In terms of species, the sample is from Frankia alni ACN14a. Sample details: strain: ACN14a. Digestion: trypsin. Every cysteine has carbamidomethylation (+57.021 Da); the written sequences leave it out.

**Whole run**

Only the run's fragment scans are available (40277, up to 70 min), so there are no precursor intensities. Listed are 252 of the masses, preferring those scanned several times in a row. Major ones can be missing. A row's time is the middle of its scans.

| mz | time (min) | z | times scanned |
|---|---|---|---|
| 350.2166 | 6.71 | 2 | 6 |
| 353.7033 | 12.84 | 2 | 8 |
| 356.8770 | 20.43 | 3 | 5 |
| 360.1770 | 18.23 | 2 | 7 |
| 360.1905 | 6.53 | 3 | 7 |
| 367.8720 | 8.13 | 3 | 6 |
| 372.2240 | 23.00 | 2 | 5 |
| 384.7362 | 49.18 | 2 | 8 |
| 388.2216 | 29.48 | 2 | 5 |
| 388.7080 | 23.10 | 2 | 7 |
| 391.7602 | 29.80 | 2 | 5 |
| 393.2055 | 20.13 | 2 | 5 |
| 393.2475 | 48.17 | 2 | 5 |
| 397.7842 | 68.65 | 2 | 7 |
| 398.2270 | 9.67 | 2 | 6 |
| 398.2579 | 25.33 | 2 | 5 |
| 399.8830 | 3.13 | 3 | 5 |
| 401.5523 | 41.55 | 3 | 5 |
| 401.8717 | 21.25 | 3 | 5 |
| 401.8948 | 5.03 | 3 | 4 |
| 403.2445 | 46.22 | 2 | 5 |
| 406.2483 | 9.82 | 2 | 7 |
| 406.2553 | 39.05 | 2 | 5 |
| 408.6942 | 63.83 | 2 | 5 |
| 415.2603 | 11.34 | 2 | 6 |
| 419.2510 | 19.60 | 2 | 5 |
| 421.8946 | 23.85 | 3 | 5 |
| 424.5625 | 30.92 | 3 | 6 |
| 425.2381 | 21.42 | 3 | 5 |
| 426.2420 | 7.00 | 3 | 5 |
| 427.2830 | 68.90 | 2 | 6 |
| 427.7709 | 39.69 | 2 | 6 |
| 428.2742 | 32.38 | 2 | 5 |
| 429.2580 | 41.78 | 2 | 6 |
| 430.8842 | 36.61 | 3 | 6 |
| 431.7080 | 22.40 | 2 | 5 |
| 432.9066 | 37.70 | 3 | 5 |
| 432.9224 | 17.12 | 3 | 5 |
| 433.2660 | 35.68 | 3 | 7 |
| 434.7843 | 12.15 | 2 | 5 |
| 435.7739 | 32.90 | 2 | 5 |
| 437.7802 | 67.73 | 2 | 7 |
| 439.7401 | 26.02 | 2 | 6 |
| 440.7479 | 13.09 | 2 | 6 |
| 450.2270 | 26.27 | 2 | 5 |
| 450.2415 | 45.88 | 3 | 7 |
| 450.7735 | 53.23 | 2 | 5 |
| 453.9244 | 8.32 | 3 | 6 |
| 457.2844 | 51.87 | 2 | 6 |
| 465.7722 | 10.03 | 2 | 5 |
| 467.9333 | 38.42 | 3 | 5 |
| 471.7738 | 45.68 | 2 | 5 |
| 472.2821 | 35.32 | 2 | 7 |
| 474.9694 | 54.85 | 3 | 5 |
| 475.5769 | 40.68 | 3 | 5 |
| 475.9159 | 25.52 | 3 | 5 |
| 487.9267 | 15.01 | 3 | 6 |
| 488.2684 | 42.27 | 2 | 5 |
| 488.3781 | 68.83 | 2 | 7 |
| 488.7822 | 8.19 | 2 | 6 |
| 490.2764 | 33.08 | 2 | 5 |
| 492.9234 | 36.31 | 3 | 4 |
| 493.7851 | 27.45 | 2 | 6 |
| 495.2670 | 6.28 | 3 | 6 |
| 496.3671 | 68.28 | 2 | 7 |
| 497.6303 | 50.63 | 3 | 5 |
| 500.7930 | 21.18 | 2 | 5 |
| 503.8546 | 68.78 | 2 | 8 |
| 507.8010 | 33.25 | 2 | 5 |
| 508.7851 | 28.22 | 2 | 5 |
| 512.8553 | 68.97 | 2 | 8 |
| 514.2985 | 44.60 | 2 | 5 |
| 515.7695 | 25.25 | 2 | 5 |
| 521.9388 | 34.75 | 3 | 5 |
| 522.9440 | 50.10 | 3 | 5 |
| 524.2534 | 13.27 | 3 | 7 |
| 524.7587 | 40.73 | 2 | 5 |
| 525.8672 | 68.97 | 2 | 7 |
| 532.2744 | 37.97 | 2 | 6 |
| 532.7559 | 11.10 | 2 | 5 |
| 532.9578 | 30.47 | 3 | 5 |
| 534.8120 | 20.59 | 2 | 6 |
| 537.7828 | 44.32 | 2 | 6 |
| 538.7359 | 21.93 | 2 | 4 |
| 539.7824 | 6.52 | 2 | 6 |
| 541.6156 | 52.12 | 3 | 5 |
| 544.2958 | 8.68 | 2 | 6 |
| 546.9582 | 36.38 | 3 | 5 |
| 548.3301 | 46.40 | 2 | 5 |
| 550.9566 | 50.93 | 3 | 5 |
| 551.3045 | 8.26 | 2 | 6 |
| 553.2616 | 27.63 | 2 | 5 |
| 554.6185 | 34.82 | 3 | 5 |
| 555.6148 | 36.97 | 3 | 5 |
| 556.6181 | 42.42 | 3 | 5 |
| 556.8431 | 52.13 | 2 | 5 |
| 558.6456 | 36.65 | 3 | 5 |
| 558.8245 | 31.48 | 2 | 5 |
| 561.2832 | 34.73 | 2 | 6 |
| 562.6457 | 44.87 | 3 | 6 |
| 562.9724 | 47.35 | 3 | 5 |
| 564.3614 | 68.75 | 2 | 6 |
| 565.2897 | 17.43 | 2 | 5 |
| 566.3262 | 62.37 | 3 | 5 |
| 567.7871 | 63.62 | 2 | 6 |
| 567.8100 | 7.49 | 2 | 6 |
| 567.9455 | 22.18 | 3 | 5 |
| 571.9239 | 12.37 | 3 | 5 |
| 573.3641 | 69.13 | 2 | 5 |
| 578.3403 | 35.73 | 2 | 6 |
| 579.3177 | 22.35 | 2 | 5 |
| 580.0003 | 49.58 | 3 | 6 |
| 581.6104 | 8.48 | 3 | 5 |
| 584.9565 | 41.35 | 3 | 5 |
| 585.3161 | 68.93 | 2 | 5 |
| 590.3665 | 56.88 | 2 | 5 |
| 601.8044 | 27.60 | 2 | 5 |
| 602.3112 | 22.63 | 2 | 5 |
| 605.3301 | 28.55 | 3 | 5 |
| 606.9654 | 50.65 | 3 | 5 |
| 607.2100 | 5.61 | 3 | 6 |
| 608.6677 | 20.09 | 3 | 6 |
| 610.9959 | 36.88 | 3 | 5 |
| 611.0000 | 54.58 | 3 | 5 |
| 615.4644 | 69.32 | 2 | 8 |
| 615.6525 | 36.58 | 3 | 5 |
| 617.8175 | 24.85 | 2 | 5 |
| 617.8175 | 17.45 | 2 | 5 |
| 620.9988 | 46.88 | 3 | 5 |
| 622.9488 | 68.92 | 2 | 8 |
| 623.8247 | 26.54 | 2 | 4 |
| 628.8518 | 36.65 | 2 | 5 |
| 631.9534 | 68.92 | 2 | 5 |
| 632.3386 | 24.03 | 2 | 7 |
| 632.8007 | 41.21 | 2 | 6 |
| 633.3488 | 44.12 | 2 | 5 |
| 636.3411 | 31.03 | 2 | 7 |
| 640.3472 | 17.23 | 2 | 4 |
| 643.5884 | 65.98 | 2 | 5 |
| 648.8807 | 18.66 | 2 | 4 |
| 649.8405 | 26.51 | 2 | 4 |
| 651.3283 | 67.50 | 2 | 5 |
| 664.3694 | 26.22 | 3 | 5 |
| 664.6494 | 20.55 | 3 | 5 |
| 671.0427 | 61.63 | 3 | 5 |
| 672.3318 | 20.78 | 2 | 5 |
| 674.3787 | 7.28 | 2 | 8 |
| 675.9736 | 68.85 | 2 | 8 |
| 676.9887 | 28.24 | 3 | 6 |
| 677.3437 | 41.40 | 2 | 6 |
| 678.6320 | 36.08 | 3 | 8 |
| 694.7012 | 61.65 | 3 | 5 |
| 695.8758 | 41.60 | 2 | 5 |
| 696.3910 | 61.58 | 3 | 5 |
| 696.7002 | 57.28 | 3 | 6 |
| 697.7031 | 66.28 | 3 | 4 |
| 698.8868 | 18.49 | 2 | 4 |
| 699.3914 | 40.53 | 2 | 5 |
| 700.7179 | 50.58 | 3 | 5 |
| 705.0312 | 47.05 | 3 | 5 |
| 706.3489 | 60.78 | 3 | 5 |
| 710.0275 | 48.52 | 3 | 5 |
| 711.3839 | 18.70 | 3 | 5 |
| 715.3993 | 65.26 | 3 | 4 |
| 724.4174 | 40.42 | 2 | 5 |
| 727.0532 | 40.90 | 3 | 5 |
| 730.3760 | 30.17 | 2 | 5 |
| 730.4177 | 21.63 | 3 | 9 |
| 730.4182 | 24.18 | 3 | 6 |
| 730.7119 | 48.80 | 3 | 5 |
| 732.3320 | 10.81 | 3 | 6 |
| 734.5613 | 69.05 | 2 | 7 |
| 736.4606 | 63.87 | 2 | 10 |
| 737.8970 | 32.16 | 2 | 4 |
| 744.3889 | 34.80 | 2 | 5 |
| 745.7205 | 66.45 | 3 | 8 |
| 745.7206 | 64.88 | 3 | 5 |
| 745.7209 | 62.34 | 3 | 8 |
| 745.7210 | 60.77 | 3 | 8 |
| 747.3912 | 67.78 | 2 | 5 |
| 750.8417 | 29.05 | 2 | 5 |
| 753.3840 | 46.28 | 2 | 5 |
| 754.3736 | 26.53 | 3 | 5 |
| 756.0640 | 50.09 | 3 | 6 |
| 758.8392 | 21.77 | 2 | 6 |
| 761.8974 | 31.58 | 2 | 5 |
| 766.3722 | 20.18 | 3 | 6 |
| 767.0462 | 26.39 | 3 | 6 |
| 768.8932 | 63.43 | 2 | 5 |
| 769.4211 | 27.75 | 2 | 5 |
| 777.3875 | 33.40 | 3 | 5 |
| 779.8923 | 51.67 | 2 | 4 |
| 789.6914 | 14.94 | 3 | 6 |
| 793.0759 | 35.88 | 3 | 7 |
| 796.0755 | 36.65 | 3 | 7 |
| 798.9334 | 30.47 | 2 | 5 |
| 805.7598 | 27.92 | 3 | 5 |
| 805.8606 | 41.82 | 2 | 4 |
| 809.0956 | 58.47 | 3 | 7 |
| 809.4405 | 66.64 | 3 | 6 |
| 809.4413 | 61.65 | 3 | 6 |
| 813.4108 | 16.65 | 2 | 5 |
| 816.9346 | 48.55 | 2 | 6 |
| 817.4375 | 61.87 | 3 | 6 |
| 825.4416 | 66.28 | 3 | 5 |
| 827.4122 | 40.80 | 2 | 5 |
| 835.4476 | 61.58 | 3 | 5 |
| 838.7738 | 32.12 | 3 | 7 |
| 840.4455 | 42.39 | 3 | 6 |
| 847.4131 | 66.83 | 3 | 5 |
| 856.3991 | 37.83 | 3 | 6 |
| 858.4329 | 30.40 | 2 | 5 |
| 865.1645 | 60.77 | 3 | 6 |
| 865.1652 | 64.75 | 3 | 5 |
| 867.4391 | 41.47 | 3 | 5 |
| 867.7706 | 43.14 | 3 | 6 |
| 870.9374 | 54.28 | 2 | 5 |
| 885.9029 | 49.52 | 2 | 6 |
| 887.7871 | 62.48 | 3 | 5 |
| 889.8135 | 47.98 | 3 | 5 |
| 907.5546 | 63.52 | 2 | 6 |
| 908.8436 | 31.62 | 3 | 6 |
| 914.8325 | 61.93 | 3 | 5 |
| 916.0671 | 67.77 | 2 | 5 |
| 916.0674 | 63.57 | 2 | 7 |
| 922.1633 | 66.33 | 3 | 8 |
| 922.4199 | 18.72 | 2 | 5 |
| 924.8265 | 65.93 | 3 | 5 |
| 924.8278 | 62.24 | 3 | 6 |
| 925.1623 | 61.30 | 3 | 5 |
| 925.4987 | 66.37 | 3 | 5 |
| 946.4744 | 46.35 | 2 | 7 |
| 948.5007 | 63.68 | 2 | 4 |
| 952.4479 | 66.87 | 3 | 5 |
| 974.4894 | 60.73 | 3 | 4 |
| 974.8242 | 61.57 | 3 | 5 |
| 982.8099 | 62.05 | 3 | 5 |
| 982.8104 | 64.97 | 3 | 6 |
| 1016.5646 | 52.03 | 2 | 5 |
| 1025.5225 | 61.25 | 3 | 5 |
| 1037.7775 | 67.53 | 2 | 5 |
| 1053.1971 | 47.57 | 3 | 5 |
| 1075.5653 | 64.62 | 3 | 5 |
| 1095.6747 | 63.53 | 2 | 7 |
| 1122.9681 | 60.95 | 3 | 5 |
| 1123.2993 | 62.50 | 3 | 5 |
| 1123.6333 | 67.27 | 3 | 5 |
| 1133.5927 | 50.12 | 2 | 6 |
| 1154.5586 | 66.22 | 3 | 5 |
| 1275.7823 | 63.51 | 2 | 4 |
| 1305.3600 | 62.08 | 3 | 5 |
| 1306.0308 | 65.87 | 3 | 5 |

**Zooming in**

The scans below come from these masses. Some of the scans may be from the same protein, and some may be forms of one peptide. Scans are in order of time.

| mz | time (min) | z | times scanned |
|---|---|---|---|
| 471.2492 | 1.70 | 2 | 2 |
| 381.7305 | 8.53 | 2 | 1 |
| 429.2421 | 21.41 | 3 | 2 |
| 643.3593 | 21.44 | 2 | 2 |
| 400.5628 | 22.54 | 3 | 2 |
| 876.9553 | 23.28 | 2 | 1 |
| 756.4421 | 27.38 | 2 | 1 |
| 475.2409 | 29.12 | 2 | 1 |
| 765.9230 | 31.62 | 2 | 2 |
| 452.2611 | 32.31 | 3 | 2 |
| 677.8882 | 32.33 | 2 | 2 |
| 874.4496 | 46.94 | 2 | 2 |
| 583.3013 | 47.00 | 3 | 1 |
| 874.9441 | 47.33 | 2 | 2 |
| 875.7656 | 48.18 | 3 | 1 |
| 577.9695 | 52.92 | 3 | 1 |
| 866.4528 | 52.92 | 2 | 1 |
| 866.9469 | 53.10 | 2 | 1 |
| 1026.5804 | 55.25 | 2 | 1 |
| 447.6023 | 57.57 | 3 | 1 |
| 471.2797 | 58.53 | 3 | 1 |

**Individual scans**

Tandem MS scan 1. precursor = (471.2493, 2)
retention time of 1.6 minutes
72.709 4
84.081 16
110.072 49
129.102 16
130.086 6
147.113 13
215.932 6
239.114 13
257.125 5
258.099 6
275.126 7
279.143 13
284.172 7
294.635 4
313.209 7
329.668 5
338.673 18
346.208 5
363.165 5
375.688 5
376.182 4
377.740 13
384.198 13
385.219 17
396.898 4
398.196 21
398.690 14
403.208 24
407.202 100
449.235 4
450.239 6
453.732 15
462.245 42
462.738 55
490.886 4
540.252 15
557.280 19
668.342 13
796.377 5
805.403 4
Ion assignments: 147.113 [y1 +K] | 284.172 [y2 +H] | 385.219 [y3 +T] | 313.209 [b2 +RR] | 557.280 [b4 +ED] | 279.143 [b4++] | 329.668 [b5++ +T] | 398.196 [b6++ +H] | 129.102 [y1-H2O] | 130.086 [y1-NH3] | 384.198 [y6-H2O++] | 540.252 [b4-NH3] | 462.245 [p-H2O++] | 462.738 [p-NH3++] | 239.114 [internal TH] | 84.081 [immonium K-NH3] | 110.072 [immonium H]
Best candidate: RREDTHK 90%
Protein: Small ribosomal subunit protein uS7 (rpsG, Q0RRS5)

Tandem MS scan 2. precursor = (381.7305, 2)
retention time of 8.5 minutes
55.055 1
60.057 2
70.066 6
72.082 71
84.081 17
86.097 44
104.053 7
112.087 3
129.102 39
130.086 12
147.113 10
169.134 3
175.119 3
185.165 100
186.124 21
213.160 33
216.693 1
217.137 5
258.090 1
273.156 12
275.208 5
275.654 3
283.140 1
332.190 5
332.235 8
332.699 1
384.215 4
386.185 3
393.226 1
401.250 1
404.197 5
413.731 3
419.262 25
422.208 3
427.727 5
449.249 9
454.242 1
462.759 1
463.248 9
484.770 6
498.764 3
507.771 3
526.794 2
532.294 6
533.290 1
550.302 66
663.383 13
Ion assignments: 147.113 [y1 +K] | 275.208 [y2 +K] | 419.262 [y4 +SG] | 550.302 [y5 +M] | 275.654 [y5++] | 663.383 [y6 +L] | 213.160 [b2 +VL] | 129.102 [y1-H2O] | 130.086 [y1-NH3] | 401.250 [y4-H2O] | 532.294 [y5-H2O] | 185.165 [a2] | 186.124 [internal GK] | 273.156 [internal SGK] | 404.197 [internal MSGK] | 72.082 [immonium V] | 84.081 [immonium K-NH3] | 86.097 [immonium L/I] | 104.053 [immonium M]
Best candidate: VLMSGKK 99%
Protein: Small ribosomal subunit protein uS7 (rpsG, Q0RRS5)

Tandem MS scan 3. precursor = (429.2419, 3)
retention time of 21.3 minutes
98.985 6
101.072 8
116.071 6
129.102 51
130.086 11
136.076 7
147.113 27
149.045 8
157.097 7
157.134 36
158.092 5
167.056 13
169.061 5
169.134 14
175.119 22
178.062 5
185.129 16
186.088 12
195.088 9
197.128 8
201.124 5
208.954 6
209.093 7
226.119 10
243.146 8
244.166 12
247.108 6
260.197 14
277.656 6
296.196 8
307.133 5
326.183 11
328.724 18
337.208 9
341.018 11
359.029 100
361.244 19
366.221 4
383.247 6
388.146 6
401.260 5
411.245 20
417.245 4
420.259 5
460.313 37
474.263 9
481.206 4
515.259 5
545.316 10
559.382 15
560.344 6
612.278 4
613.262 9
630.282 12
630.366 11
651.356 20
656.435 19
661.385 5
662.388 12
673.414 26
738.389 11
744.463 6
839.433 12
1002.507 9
Ion assignments: 147.113 [y1 +K] | 260.197 [y2 +L] | 361.244 [y3 +T] | 460.313 [y4 +V] | 559.382 [y5 +V] | 656.435 [y6 +P] | 328.724 [y6++] | 243.146 [b2 +NK] | 515.259 [b5 +TGN] | 630.282 [b6 +D] | 129.102 [y1-H2O] | 130.086 [y1-NH3] | 226.119 [b2-NH3] | 326.183 [b3-H2O] | 612.278 [b6-H2O] | 613.262 [b6-NH3] | 307.133 [b6-NH3++] | 296.196 [internal PVV] | 388.146 [internal TGND]
Best candidate: NKTGNDPVVTLK 99%
Protein: Small ribosomal subunit protein uS7 (rpsG, Q0RRS5)

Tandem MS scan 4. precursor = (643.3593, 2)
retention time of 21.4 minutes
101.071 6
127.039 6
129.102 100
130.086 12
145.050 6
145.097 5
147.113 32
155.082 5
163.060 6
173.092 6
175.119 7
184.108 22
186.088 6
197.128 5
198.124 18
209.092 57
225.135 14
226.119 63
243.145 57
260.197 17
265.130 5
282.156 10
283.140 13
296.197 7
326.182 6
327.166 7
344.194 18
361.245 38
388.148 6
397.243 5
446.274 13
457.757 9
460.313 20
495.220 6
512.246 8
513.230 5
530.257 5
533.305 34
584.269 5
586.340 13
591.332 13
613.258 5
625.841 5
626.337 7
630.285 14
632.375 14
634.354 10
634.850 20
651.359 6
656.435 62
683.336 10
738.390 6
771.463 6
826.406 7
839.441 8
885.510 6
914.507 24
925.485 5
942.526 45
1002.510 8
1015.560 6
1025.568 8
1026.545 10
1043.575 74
The same neutral mass as scan 3, at another charge and at about the same time. Shared peaks include that scan's b2, b6, y1, y2, y3, y4 and y6.
Ion assignments: 147.113 [y1 +K] | 260.197 [y2 +L] | 361.245 [y3 +T] | 460.313 [y4 +V] | 656.435 [y6 +PV] | 771.463 [y7 +D] | 885.510 [y8 +N] | 942.526 [y9 +G] | 1043.575 [y10 +T] | 586.340 [y11++ +K] | 243.145 [b2 +NK] | 344.194 [b3 +T] | 630.285 [b6 +GND] | 826.406 [b8 +PV] | 129.102 [y1-H2O] | 130.086 [y1-NH3] | 1025.568 [y10-H2O] | 1026.545 [y10-NH3] | 225.135 [b2-H2O] | 226.119 [b2-NH3] | 326.182 [b3-H2O] | 327.166 [b3-NH3] | 613.258 [b6-NH3] | 634.354 [p-H2O++] | 634.850 [p-NH3++] | 197.128 [internal PV] | 296.197 [internal PVV] | 388.148 [internal TGND] | 397.243 [internal PVVT]
Best candidate: NKTGNDPVVTLK 99%
Protein: Small ribosomal subunit protein uS7 (rpsG, Q0RRS5)

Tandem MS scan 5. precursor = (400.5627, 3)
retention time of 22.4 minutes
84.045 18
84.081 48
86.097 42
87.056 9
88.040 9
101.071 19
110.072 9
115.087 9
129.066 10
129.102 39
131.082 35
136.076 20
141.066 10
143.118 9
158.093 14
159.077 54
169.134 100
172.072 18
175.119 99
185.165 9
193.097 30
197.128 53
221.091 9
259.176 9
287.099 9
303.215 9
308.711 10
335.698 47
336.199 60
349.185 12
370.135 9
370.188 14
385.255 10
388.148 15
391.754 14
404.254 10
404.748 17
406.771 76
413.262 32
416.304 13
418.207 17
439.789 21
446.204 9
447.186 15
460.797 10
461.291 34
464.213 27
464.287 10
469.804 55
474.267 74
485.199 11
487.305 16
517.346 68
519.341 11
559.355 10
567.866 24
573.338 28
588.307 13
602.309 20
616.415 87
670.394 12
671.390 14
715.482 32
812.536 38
Ion assignments: 175.119 [y1 +R] | 303.215 [y2 +K] | 517.346 [y4 +TL] | 259.176 [y4++] | 616.415 [y5 +V] | 308.711 [y5++] | 715.482 [y6 +V] | 812.536 [y7 +P] | 406.771 [y7++] | 464.287 [y8++ +D] | 159.077 [b2 +TG] | 388.148 [b4 +ND] | 485.199 [b5 +P] | 158.093 [y1-NH3] | 141.066 [b2-H2O] | 370.135 [b4-H2O] | 131.082 [a2] | 287.099 [internal GND] | 84.081 [immonium K-NH3] | 86.097 [immonium L/I] | 87.056 [immonium N] | 88.040 [immonium D]
Best candidate: TGNDPVVTLKR 99%
Protein: Small ribosomal subunit protein uS7 (rpsG, Q0RRS5)

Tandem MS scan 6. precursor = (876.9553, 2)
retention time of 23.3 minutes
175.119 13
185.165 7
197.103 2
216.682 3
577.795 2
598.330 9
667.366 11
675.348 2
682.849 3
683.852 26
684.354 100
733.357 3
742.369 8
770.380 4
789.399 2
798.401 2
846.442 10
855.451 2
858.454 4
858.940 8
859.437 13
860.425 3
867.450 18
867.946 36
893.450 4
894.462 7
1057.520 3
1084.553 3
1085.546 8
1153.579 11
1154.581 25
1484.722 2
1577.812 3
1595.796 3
Ion assignments: -
Best candidate: not identified

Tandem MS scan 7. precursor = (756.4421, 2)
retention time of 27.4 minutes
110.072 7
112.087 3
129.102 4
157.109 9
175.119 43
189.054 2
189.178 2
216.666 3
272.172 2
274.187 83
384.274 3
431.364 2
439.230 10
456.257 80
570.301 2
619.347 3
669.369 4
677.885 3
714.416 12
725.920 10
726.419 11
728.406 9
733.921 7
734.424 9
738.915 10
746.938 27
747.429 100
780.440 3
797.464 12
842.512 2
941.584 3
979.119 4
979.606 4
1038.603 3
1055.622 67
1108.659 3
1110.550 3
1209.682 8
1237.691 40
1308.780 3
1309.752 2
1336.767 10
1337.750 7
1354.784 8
Ion assignments: 175.119 [y1 +R] | 274.187 [y2 +V] | 714.416 [y6] | 842.512 [y7 +K] | 941.584 [y8 +V] | 1055.622 [y9 +N] | 1354.784 [y12 +ALD] | 677.885 [y12++] | 456.257 [b4] | 570.301 [b5 +N] | 669.369 [b6 +V] | 797.464 [b7 +K] | 1108.659 [b10 +PTL] | 1237.691 [b11 +E] | 619.347 [b11++] | 1336.767 [b12 +V] | 157.109 [y1-H2O] | 1038.603 [y9-NH3] | 1337.750 [y12-NH3] | 439.230 [b4-NH3] | 780.440 [b7-NH3] | 746.938 [p-H2O++] | 747.429 [p-NH3++] | 112.087 [immonium R-NH3]
Best candidate: RALDNVKPTLEVR isolated at M+1 99%
Protein: Small ribosomal subunit protein uS7 (rpsG, Q0RRS5)

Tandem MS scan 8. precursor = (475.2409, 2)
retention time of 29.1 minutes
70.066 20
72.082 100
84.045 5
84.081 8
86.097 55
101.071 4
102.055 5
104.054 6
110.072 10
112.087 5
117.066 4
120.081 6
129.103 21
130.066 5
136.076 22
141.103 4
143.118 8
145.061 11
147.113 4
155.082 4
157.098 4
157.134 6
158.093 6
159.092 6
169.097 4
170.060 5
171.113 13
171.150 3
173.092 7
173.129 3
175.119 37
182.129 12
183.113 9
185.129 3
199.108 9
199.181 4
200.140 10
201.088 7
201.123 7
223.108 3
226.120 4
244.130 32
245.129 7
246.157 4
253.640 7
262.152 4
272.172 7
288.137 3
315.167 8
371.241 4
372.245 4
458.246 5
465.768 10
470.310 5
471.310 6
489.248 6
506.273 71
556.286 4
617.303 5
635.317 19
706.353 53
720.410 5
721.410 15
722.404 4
Ion assignments: 175.119 [y1 +R] | 262.152 [y2 +S] | 506.273 [y4 +PF] | 253.640 [y4++] | 635.317 [y5 +E] | 706.353 [y6 +A] | 145.061 [b2 +SG] | 244.130 [b3 +V] | 315.167 [b4 +A] | 158.093 [y1-NH3] | 489.248 [y4-NH3] | 617.303 [y5-H2O] | 226.120 [b3-H2O] | 117.066 [a2] | 129.103 [internal GV-CO] | 143.118 [internal VA-CO] | 157.098 [internal GV] | 171.113 [internal VA] | 173.092 [internal AE-CO] | 201.088 [internal AE] | 245.129 [internal PF] | 70.066 [immonium P] | 72.082 [immonium V] | 84.045 [immonium E-H2O] | 102.055 [immonium E] | 112.087 [immonium R-NH3] | 120.081 [immonium F]
Best candidate: SGVAEPFSR 99%
Protein: Transcriptional repressor NrdR (nrdR, Q0RDY4)

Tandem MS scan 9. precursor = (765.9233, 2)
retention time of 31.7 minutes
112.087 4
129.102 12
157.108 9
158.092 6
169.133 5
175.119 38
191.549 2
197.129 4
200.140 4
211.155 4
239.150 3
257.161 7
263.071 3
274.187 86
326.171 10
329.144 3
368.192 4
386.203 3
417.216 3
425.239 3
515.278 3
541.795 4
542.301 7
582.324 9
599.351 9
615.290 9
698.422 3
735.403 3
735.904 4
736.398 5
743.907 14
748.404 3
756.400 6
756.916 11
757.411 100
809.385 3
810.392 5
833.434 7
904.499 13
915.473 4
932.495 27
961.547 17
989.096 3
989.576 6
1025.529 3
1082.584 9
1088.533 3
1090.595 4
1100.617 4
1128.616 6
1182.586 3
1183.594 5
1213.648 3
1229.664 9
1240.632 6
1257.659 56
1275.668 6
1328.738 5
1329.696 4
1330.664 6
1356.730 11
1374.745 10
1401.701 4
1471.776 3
Ion assignments: 175.119 [y1 +R] | 274.187 [y2 +V] | 599.351 [y5 +PVE] | 698.422 [y6 +V] | 1090.595 [y9 +TYQ] | 1275.668 [y12 +GGA] | 1374.745 [y13 +V] | 542.301 [b6] | 833.434 [b8 +YQ] | 417.216 [b8++] | 932.495 [b9 +V] | 515.278 [b10++ +P] | 1128.616 [b11 +V] | 1257.659 [b12 +E] | 1356.730 [b13 +V] | 157.108 [y1-H2O] | 158.092 [y1-NH3] | 257.161 [y2-NH3] | 386.203 [y3-NH3] | 582.324 [y5-NH3] | 239.150 [b2-NH3] | 915.473 [b9-NH3] | 1240.632 [b12-NH3] | 904.499 [a9] | 1100.617 [a11] | 1229.664 [a12] | 1328.738 [a13] | 756.916 [p-H2O++] | 757.411 [p-NH3++] | 169.133 [internal VP-CO] | 197.129 [internal VP] | 326.171 [internal PVE] | 425.239 [internal VPVE] | 112.087 [immonium R-NH3]
Best candidate: RVGGATYQVPVEVR 99%
Protein: Small ribosomal subunit protein uS7 (rpsG, Q0RRS5)

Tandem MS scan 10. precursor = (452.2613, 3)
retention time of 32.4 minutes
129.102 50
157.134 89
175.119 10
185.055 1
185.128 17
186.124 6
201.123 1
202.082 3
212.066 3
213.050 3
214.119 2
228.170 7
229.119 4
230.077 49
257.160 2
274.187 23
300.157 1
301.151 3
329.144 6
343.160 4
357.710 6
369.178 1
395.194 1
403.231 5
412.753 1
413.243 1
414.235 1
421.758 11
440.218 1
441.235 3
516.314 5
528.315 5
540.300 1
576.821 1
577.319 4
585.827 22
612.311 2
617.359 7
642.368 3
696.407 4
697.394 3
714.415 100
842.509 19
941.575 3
Ion assignments: 175.119 [y1 +R] | 274.187 [y2 +V] | 403.231 [y3 +E] | 516.314 [y4 +L] | 617.359 [y5 +T] | 714.415 [y6 +P] | 357.710 [y6++] | 842.509 [y7 +K] | 421.758 [y7++] | 941.575 [y8 +V] | 528.315 [y9++ +N] | 585.827 [y10++ +D] | 642.368 [y11++ +L] | 185.128 [b2 +AL] | 300.157 [b3 +D] | 257.160 [y2-NH3] | 696.407 [y6-H2O] | 697.394 [y6-NH3] | 412.753 [y7-H2O++] | 413.243 [y7-NH3++] | 576.821 [y10-H2O++] | 577.319 [y10-NH3++] | 157.134 [a2] | 186.124 [internal NV-CO] | 201.123 [internal LD-CO] | 202.082 [internal DN-CO] | 214.119 [internal NV] | 228.170 [internal VK] | 229.119 [internal LD] | 230.077 [internal DN] | 329.144 [internal DNV] | 343.160 [internal LDN] | 441.235 [internal PTLE] | 540.300 [internal PTLEV]
Best candidate: ALDNVKPTLEVR 99%
Protein: Small ribosomal subunit protein uS7 (rpsG, Q0RRS5)

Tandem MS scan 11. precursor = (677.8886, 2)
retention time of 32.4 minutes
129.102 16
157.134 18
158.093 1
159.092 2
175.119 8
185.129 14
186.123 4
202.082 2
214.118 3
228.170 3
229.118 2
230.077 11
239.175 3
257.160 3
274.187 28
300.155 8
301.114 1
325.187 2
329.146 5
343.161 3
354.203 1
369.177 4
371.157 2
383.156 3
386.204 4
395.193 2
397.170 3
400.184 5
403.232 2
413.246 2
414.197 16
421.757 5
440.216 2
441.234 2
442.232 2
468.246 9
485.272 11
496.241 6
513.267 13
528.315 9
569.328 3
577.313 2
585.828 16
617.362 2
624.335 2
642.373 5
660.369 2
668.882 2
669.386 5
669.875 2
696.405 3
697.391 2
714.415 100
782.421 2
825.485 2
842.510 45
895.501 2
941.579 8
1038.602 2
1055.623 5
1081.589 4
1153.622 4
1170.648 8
Same neutral mass as scan 10, in a different charge state and at about the same time. Recurring here: that scan's y5, y6, y7, y7++, y8, y9++, y10++ and y11++.
Ion assignments: 175.119 [y1 +R] | 274.187 [y2 +V] | 403.232 [y3 +E] | 617.362 [y5 +TL] | 714.415 [y6 +P] | 842.510 [y7 +K] | 421.757 [y7++] | 941.579 [y8 +V] | 1055.623 [y9 +N] | 528.315 [y9++] | 1170.648 [y10 +D] | 585.828 [y10++] | 642.373 [y11++ +L] | 185.129 [b2 +AL] | 300.155 [b3 +D] | 414.197 [b4 +N] | 513.267 [b5 +V] | 1081.589 [b10] | 158.093 [y1-NH3] | 257.160 [y2-NH3] | 386.204 [y3-NH3] | 696.405 [y6-H2O] | 697.391 [y6-NH3] | 825.485 [y7-NH3] | 413.246 [y7-NH3++] | 1038.602 [y9-NH3] | 1153.622 [y10-NH3] | 577.313 [y10-NH3++] | 397.170 [b4-NH3] | 496.241 [b5-NH3] | 624.335 [b6-NH3] | 157.134 [a2] | 485.272 [a5] | 668.882 [p-H2O++] | 186.123 [internal NV-CO] | 202.082 [internal DN-CO] | 214.118 [internal NV] | 228.170 [internal VK] | 229.118 [internal LD] | 230.077 [internal DN] | 329.146 [internal DNV] | 343.161 [internal LDN] | 441.234 [internal PTLE] | 442.232 [internal LDNV]
Best candidate: ALDNVKPTLEVR 99%
Protein: Small ribosomal subunit protein uS7 (rpsG, Q0RRS5)

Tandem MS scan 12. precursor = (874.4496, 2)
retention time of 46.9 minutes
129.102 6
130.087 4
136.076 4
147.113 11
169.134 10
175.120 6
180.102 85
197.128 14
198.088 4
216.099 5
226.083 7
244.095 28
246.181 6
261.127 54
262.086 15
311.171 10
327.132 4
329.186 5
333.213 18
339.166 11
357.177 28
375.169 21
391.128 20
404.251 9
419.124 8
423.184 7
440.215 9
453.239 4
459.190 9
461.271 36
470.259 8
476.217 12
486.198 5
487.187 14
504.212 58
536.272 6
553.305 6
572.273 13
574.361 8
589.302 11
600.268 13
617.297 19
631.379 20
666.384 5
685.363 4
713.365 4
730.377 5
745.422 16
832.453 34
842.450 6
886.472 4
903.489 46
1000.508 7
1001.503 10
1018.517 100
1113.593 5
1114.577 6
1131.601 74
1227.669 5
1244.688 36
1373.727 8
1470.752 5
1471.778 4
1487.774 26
Ion assignments: 147.113 [y1 +K] | 246.181 [y2 +V] | 333.213 [y3 +S] | 404.251 [y4 +A] | 461.271 [y5 +G] | 574.361 [y6 +L] | 631.379 [y7 +G] | 745.422 [y8 +N] | 832.453 [y9 +S] | 903.489 [y10 +A] | 1018.517 [y11 +D] | 1131.601 [y12 +I] | 1244.688 [y13 +L] | 1373.727 [y14 +E] | 1487.774 [y15 +N] | 261.127 [b2 +LM(+15.99)] | 375.169 [b3 +N] | 504.212 [b4 +E] | 617.297 [b5 +L] | 730.377 [b6 +I] | 129.102 [y1-H2O] | 130.087 [y1-NH3] | 886.472 [y10-NH3] | 1000.508 [y11-H2O] | 1113.593 [y12-H2O] | 1114.577 [y12-NH3] | 1227.669 [y13-NH3] | 1470.752 [y15-NH3] | 197.128 [b2-CH4SO] | 311.171 [b3-CH4SO] | 440.215 [b4-CH4SO] | 486.198 [b4-H2O] | 487.187 [b4-NH3] | 600.268 [b5-NH3] | 666.384 [b6-CH4SO] | 476.217 [a4] | 589.302 [a5] | 842.450 [p-CH4SO++] | 198.088 [internal GAS-H2O] | 216.099 [internal GAS] | 226.083 [internal NE-H2O] | 244.095 [internal NE] | 262.086 [internal M(+15.99)N] | 339.166 [internal NEL-H2O] | 357.177 [internal NEL] | 391.128 [internal M(+15.99)NE] | 470.259 [internal NELI]
Best candidate: LM(+15.99)NELIDASNGLGASVK 99%
Protein: Small ribosomal subunit protein uS7 (rpsG, Q0RRS5)

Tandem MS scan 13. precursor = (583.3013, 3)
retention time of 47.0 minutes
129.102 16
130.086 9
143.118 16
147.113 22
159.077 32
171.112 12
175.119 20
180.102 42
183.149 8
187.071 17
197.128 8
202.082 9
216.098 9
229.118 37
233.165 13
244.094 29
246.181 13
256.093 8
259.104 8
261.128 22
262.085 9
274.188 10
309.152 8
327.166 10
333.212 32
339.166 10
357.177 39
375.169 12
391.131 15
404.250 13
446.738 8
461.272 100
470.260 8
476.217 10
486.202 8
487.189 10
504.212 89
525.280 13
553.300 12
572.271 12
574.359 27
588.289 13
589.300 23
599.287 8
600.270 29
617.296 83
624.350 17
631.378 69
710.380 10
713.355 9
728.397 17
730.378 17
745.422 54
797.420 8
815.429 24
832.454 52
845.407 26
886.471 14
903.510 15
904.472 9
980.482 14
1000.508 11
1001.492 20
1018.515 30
Same neutral mass as scan 12, at another charge and at about the same time. Recurring here: that scan's y3, y4, y5, y6, y7, y8, y9 and y11.
Ion assignments: 147.113 [y1 +K] | 246.181 [y2 +V] | 333.212 [y3 +S] | 404.250 [y4 +A] | 461.272 [y5 +G] | 574.359 [y6 +L] | 631.378 [y7 +G] | 745.422 [y8 +N] | 832.454 [y9 +S] | 1018.515 [y11 +DA] | 261.128 [b2 +LM(+15.99)] | 375.169 [b3 +N] | 504.212 [b4 +E] | 617.296 [b5 +L] | 730.378 [b6 +I] | 845.407 [b7 +D] | 129.102 [y1-H2O] | 130.086 [y1-NH3] | 728.397 [y8-NH3] | 815.429 [y9-NH3] | 886.471 [y10-NH3] | 1000.508 [y11-H2O] | 1001.492 [y11-NH3] | 197.128 [b2-CH4SO] | 486.202 [b4-H2O] | 487.189 [b4-NH3] | 553.300 [b5-CH4SO] | 599.287 [b5-H2O] | 600.270 [b5-NH3] | 713.355 [b6-NH3] | 476.217 [a4] | 589.300 [a5] | 143.118 [internal GL-CO] | 159.077 [internal AS] | 171.112 [internal GL] | 187.071 [internal DA] | 202.082 [internal SN] | 216.098 [internal GAS] | 229.118 [internal ID] | 244.094 [internal NE] | 259.104 [internal SNG] | 262.085 [internal M(+15.99)N] | 339.166 [internal NEL-H2O] | 357.177 [internal NEL] | 391.131 [internal M(+15.99)NE] | 470.260 [internal NELI]
Best candidate: LM(+15.99)NELIDASNGLGASVK 99%
Protein: Small ribosomal subunit protein uS7 (rpsG, Q0RRS5)

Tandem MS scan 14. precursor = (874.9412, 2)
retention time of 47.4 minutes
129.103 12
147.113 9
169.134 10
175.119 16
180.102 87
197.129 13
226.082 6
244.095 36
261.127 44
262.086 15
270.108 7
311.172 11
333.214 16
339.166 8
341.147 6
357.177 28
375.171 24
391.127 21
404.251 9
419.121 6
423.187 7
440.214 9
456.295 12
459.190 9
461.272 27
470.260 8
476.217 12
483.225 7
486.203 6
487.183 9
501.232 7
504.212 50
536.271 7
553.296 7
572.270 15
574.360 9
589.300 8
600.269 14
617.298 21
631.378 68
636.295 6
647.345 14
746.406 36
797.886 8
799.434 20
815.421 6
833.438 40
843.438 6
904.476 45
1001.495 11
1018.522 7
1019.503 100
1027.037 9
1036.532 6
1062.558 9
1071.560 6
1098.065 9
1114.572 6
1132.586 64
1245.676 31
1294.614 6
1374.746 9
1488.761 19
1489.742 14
Relative to scan 12, the neutral mass is about 0.98 Da heavier. Shared peaks include that scan's b4, b5, y1, y3, y4, y5, y6 and y7. Shifted by that mass: that scan's y8 to 746.406, y9 to 833.438, y10 to 904.476, y11 to 1019.503, y12 to 1132.586.
Ion assignments: 147.113 [y1 +K] | 333.214 [y3 +SV] | 404.251 [y4 +A] | 461.272 [y5 +G] | 574.360 [y6 +L] | 631.378 [y7 +G] | 746.406 [y8 +N(+0.98)] | 833.438 [y9 +S] | 904.476 [y10 +A] | 1019.503 [y11 +D] | 1132.586 [y12 +I] | 1245.676 [y13 +L] | 1488.761 [y15 +NE] | 261.127 [b2 +LM(+15.99)] | 375.171 [b3 +N] | 504.212 [b4 +E] | 617.298 [b5 +L] | 129.103 [y1-H2O] | 815.421 [y9-H2O] | 1001.495 [y11-H2O] | 1114.572 [y12-H2O] | 197.129 [b2-CH4SO] | 311.172 [b3-CH4SO] | 440.214 [b4-CH4SO] | 486.203 [b4-H2O] | 487.183 [b4-NH3] | 553.296 [b5-CH4SO] | 600.269 [b5-NH3] | 476.217 [a4] | 589.300 [a5] | 226.082 [internal NE-H2O] | 244.095 [internal NE] | 262.086 [internal M(+15.99)N] | 339.166 [internal NEL-H2O] | 357.177 [internal NEL] | 391.127 [internal M(+15.99)NE] | 470.260 [internal NELI]
Best candidate: LM(+15.99)NELIDASN(+0.98)GLGASVK 99%
Protein: Small ribosomal subunit protein uS7 (rpsG, Q0RRS5)

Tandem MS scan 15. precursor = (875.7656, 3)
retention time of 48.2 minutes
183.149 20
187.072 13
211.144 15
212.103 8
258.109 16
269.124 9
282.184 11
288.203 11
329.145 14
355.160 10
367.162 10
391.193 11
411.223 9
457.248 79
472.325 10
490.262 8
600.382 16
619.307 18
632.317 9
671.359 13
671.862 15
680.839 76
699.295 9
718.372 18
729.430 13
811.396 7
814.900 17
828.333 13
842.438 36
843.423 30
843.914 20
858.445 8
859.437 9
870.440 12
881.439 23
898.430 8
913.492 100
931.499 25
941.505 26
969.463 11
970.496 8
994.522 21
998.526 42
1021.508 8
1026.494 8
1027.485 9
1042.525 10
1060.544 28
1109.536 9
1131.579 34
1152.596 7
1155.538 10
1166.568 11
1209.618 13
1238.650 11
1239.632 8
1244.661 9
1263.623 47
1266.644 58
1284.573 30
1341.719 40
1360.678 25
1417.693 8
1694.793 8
Ion assignments: -
Best candidate: none found
Several fragments fit a peptide of similar m/z: IRLSGEGEVGPGGGPPGDLYVEVSER/3 at m/z 876.11, with 391.193 [y3] | 490.262 [y4] | 619.307 [y5] | 718.372 [y6] | 842.438 [b8] | 881.439 [y7] | 941.505 [b9] | 994.522 [y8] | 998.526 [b10] | 1152.596 [b12] | 1166.568 [y10] | 1209.618 [b13] | 1263.623 [y11] | 1266.644 [b14] | 1360.678 [y12] | 1417.693 [y13]

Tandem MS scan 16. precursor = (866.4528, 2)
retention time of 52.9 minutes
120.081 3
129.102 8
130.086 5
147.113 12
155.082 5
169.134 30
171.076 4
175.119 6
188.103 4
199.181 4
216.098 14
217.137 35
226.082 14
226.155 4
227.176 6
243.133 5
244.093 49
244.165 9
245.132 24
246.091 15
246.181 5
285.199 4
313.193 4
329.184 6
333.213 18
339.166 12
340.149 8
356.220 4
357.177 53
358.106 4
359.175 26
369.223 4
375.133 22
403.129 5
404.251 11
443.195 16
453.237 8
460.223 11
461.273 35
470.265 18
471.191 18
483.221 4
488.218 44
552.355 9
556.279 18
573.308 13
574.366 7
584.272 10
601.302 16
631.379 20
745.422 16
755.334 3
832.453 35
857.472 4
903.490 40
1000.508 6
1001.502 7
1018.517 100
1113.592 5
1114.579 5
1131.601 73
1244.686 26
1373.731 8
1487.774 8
Compared with scan 13, this peptide measures about 15.99 Da lighter. Recurring here: scan 13's y2, y3, y4, y5, y7, y8, y9 and y11. Moved by the same mass: that scan's b2 to 245.132, b3 to 359.175, b4 to 488.218, b5 to 601.302.
Ion assignments: 147.113 [y1 +K] | 246.181 [y2 +V] | 333.213 [y3 +S] | 404.251 [y4 +A] | 461.273 [y5 +G] | 631.379 [y7 +GL] | 745.422 [y8 +N] | 832.453 [y9 +S] | 903.490 [y10 +A] | 1018.517 [y11 +D] | 1131.601 [y12 +I] | 1244.686 [y13 +L] | 1373.731 [y14 +E] | 1487.774 [y15 +N] | 245.132 [b2 +LM] | 359.175 [b3 +N] | 488.218 [b4 +E] | 601.302 [b5 +L] | 129.102 [y1-H2O] | 130.086 [y1-NH3] | 1000.508 [y11-H2O] | 1113.592 [y12-H2O] | 1114.579 [y12-NH3] | 471.191 [b4-NH3] | 584.272 [b5-NH3] | 217.137 [a2] | 460.223 [a4] | 573.308 [a5] | 199.181 [internal LI-CO] | 216.098 [internal GAS] | 226.082 [internal NE-H2O] | 227.176 [internal LI] | 243.133 [internal EL] | 244.093 [internal NE] | 246.091 [internal MN] | 329.184 [internal LGAS] | 339.166 [internal NEL-H2O] | 356.220 [internal ELI] | 357.177 [internal NEL] | 375.133 [internal MNE] | 470.265 [internal NELI]
Best candidate: LMNELIDASNGLGASVK 99%
Protein: Small ribosomal subunit protein uS7 (rpsG, Q0RRS5)

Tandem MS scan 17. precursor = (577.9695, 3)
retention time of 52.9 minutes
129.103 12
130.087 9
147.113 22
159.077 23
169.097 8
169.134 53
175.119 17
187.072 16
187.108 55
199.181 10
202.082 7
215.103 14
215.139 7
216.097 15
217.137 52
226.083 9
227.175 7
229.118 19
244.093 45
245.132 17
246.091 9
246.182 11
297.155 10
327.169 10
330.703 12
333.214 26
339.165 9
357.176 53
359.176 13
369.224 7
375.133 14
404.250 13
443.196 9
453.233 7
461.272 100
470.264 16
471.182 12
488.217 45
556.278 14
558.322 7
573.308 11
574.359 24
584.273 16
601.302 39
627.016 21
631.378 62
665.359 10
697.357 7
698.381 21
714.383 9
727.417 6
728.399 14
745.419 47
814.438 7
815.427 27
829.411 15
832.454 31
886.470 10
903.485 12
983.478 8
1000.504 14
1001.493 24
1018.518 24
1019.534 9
The same neutral mass as scan 16, at another charge and at about the same time. The peaks in common include scan 16's y3, y4, y5, y7, y8, y9, y10 and y11.
Ion assignments: 147.113 [y1 +K] | 246.182 [y2 +V] | 333.214 [y3 +S] | 404.250 [y4 +A] | 461.272 [y5 +G] | 574.359 [y6 +L] | 631.378 [y7 +G] | 745.419 [y8 +N] | 832.454 [y9 +S] | 903.485 [y10 +A] | 1018.518 [y11 +D] | 245.132 [b2 +LM] | 359.176 [b3 +N] | 488.217 [b4 +E] | 601.302 [b5 +L] | 714.383 [b6 +I] | 829.411 [b7 +D] | 129.103 [y1-H2O] | 130.087 [y1-NH3] | 727.417 [y8-H2O] | 728.399 [y8-NH3] | 814.438 [y9-H2O] | 815.427 [y9-NH3] | 886.470 [y10-NH3] | 1000.504 [y11-H2O] | 1001.493 [y11-NH3] | 584.273 [b5-NH3] | 697.357 [b6-NH3] | 217.137 [a2] | 573.308 [a5] | 159.077 [internal AS] | 169.097 [internal SV-H2O] | 187.072 [internal DA] | 187.108 [internal SV] | 199.181 [internal LI-CO] | 202.082 [internal SN] | 216.097 [internal GAS] | 226.083 [internal NE-H2O] | 227.175 [internal LI] | 229.118 [internal ID] | 244.093 [internal NE] | 246.091 [internal MN] | 339.165 [internal NEL-H2O] | 357.176 [internal NEL] | 375.133 [internal MNE] | 470.264 [internal NELI]
Best candidate: LMNELIDASNGLGASVK 99%
Protein: Small ribosomal subunit protein uS7 (rpsG, Q0RRS5)

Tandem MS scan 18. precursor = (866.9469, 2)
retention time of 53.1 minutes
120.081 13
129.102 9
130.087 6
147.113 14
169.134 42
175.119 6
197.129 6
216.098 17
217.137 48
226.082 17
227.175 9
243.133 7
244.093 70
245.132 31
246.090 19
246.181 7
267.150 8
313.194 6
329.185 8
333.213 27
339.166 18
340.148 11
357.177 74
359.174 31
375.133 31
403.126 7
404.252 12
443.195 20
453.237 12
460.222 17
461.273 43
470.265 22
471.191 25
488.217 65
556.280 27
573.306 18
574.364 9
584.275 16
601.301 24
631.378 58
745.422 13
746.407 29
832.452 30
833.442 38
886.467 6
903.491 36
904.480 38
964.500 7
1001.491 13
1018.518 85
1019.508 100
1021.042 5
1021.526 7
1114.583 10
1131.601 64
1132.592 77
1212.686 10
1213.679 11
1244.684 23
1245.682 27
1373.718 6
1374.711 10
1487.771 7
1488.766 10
Relative to scan 16, this peptide measures about 0.99 Da heavier. Recurring here: scan 16's b4, b5, y1, y2, y3, y4, y5 and y7. Moved by the same mass: that scan's y8 to 746.407, y9 to 833.442, y10 to 904.480, y11 to 1019.508, y12 to 1132.592.
Ion assignments: 147.113 [y1 +K] | 246.181 [y2 +V] | 333.213 [y3 +S] | 404.252 [y4 +A] | 461.273 [y5 +G] | 574.364 [y6 +L] | 631.378 [y7 +G] | 746.407 [y8 +N(+0.98)] | 833.442 [y9 +S] | 904.480 [y10 +A] | 1019.508 [y11 +D] | 1132.592 [y12 +I] | 1245.682 [y13 +L] | 1374.711 [y14 +E] | 1488.766 [y15 +N] | 245.132 [b2 +LM] | 359.174 [b3 +N] | 488.217 [b4 +E] | 601.301 [b5 +L] | 129.102 [y1-H2O] | 130.087 [y1-NH3] | 886.467 [y10-H2O] | 1001.491 [y11-H2O] | 1114.583 [y12-H2O] | 471.191 [b4-NH3] | 584.275 [b5-NH3] | 217.137 [a2] | 460.222 [a4] | 573.306 [a5] | 216.098 [internal GAS] | 226.082 [internal NE-H2O] | 227.175 [internal LI] | 243.133 [internal EL] | 244.093 [internal NE] | 246.090 [internal MN] | 329.185 [internal LGAS] | 339.166 [internal NEL-H2O] | 357.177 [internal NEL] | 375.133 [internal MNE] | 470.265 [internal NELI]
Best candidate: LMNELIDASN(+0.98)GLGASVK 90%
Protein: Small ribosomal subunit protein uS7 (rpsG, Q0RRS5)

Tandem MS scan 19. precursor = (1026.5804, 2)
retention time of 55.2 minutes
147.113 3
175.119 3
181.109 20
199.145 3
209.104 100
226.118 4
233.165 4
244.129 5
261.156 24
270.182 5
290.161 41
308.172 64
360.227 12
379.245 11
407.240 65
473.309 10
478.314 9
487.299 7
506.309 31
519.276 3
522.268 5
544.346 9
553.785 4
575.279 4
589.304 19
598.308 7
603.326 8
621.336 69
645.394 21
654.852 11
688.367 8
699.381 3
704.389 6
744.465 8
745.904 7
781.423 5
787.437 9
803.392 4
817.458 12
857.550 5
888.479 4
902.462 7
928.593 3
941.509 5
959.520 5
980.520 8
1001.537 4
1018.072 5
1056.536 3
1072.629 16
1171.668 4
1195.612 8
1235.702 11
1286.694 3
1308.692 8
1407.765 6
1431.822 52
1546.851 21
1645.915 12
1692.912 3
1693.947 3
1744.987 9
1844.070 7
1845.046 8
Ion assignments: 147.113 [y1 +K] | 261.156 [y2 +N] | 360.227 [y3 +V] | 473.309 [y4 +L] | 544.346 [y5 +A] | 645.394 [y6 +T] | 744.465 [y7 +V] | 857.550 [y8 +L] | 1072.629 [y11 +GSA] | 1235.702 [y12 +Y] | 1431.822 [y14 +PV] | 1546.851 [y15 +D] | 1645.915 [y16 +V] | 1744.987 [y17 +V] | 1844.070 [y18 +V] | 209.104 [b2 +HA] | 308.172 [b3 +V] | 407.240 [b4 +V] | 506.309 [b5 +V] | 621.336 [b6 +D] | 817.458 [b8 +PV] | 980.520 [b9 +Y] | 519.276 [b10++ +G] | 1195.612 [b12 +SA] | 598.308 [b12++] | 1308.692 [b13 +L] | 654.852 [b13++] | 1407.765 [b14 +V] | 704.389 [b14++] | 244.129 [y2-NH3] | 290.161 [b3-H2O] | 603.326 [b6-H2O] | 553.785 [b11-H2O++] | 589.304 [b12-H2O++] | 745.904 [b15-H2O++] | 781.423 [b16-H2O++] | 181.109 [a2] | 379.245 [a4] | 478.314 [a5] | 1018.072 [p-NH3++] | 199.145 [internal VV] | 270.182 [internal AVV] | 575.279 [internal PVYGSA]
Best candidate: HAVVVDPVYGSALVTALVNK 99%
Protein: Small ribosomal subunit protein uS7 (rpsG, Q0RRS5)

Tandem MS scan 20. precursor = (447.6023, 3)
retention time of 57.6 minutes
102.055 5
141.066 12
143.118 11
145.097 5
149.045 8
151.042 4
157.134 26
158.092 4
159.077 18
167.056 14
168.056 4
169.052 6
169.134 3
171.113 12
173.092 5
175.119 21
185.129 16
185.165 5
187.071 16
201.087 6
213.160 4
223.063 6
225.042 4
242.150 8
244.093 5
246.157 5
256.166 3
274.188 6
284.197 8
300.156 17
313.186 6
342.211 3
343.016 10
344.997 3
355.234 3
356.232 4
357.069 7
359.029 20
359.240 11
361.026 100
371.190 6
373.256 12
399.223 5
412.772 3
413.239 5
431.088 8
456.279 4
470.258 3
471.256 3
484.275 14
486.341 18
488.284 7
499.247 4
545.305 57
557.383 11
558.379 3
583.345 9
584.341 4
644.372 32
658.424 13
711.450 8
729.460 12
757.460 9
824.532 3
Ion assignments: 175.119 [y1 +R] | 274.188 [y2 +V] | 373.256 [y3 +V] | 486.341 [y4 +L] | 557.383 [y5 +A] | 658.424 [y6 +T] | 729.460 [y7 +A] | 187.071 [b2 +GE] | 244.093 [b3 +G] | 499.247 [b6 +LAA] | 158.092 [y1-NH3] | 356.232 [y3-NH3] | 711.450 [y7-H2O] | 824.532 [y8-H2O] | 412.772 [y8-H2O++] | 159.077 [a2] | 471.256 [a6] | 242.150 [internal GLA] | 256.166 [internal LAA] | 300.156 [internal EGL] | 313.186 [internal GLAA] | 371.190 [internal EGLA] | 102.055 [immonium E]
Best candidate: GEGLAAIATALVVR 99%
Protein: 2-C-methyl-D-erythritol 2,4-cyclodiphosphate synthase (ispF, Q0RBN8)
Apparently also in the isolation window: ALVAEVIVGELAR/3 at m/z 447.27, with 185.129 [b2] | 246.157 [y2] | 284.197 [b3] | 355.234 [b4] | 359.240 [y3] | 484.275 [b5] | 488.284 [y4] | 545.305 [y5] | 583.345 [b6] | 644.372 [y6] | 757.460 [y7]

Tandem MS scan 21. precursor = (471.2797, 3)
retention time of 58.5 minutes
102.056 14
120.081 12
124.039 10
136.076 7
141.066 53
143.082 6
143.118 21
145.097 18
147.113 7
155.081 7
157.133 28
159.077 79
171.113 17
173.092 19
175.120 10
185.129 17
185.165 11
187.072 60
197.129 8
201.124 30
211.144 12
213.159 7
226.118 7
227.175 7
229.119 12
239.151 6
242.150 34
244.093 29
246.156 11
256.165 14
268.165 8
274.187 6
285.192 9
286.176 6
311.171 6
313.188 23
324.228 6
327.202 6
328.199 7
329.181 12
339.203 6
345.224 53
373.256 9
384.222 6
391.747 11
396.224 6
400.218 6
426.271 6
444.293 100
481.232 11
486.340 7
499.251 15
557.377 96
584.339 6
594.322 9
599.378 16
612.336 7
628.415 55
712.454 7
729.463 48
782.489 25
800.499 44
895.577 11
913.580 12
Compared with scan 20, the neutral mass is about 71.03 Da heavier. Recurring here: that scan's b2, b3 and b6. Shifted by that mass: that scan's y1 to 246.156 (y2 here), y2 to 345.224 (y3 here), y3 to 444.293 (y4 here), y4 to 557.377 (y5 here), y5 to 628.415 (y6 here).
Ion assignments: 246.156 [y2 +RA] | 345.224 [y3 +V] | 444.293 [y4 +V] | 557.377 [y5 +L] | 628.415 [y6 +A] | 729.463 [y7 +T] | 800.499 [y8 +A] | 913.580 [y9 +I] | 187.072 [b2 +GE] | 244.093 [b3 +G] | 499.251 [b6 +LAA] | 612.336 [b7 +I] | 328.199 [y3-NH3] | 782.489 [y8-H2O] | 391.747 [y8-H2O++] | 895.577 [y9-H2O] | 594.322 [b7-H2O] | 159.077 [a2] | 584.339 [a7] | 143.082 [internal AA] | 143.118 [internal GL-CO] | 145.097 [internal AT-CO] | 155.081 [internal AT-H2O] | 157.133 [internal LA-CO] | 171.113 [internal GL] | 173.092 [internal AT] | 185.129 [internal LA] | 185.165 [internal LV-CO] | 213.159 [internal LV] | 242.150 [internal GLA] | 256.165 [internal LAA] | 268.165 [internal IAT-H2O] | 286.176 [internal IAT] | 313.188 [internal GLAA] | 327.202 [internal AAIA] | 102.056 [immonium E]
Best candidate: GEGLAAIATALVVRA 99%
Protein: 2-C-methyl-D-erythritol 2,4-cyclodiphosphate synthase (ispF, Q0RBN8)

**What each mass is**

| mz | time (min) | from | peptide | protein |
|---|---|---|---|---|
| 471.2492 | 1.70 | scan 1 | RREDTHK | rpsG |
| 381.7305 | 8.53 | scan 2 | VLMSGKK | rpsG |
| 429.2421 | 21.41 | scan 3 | NKTGNDPVVTLK | rpsG |
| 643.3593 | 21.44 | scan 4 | NKTGNDPVVTLK | rpsG |
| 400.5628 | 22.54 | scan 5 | TGNDPVVTLKR | rpsG |
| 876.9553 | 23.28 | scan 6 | unknown | - |
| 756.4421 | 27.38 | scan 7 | RALDNVKPTLEVR isolated at M+1 | rpsG |
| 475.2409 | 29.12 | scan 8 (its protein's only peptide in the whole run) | SGVAEPFSR | nrdR (rests on one peptide) |
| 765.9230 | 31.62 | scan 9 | RVGGATYQVPVEVR | rpsG |
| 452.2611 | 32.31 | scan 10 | ALDNVKPTLEVR | rpsG |
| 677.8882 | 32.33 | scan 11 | ALDNVKPTLEVR | rpsG |
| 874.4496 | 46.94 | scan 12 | LM(+15.99)NELIDASNGLGASVK | rpsG |
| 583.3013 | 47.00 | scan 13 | LM(+15.99)NELIDASNGLGASVK | rpsG |
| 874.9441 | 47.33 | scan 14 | LM(+15.99)NELIDASN(+0.98)GLGASVK | rpsG |
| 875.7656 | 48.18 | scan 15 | unknown | - |
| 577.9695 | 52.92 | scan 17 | LMNELIDASNGLGASVK | rpsG |
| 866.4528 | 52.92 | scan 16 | LMNELIDASNGLGASVK | rpsG |
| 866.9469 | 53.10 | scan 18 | LMNELIDASN(+0.98)GLGASVK | rpsG |
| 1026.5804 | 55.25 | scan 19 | HAVVVDPVYGSALVTALVNK | rpsG |
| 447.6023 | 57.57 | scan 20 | GEGLAAIATALVVR | ispF |
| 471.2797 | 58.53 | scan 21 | GEGLAAIATALVVRA | ispF |

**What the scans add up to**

- Scans 1, 2, 3, 4, 5, 7, 9, 10, 11, 12, 13, 14, 16, 17, 18 and 19: 9 peptides of Small ribosomal subunit protein uS7 (rpsG, Q0RRS5). These scans cover residues 10-36, 52-76, 79-92 and 120-143 of its 156 residues.
- Scans 20 and 21: 2 peptides of 2-C-methyl-D-erythritol 2,4-cyclodiphosphate synthase (ispF, Q0RBN8). These scans cover residues 146-160 of its 160 residues.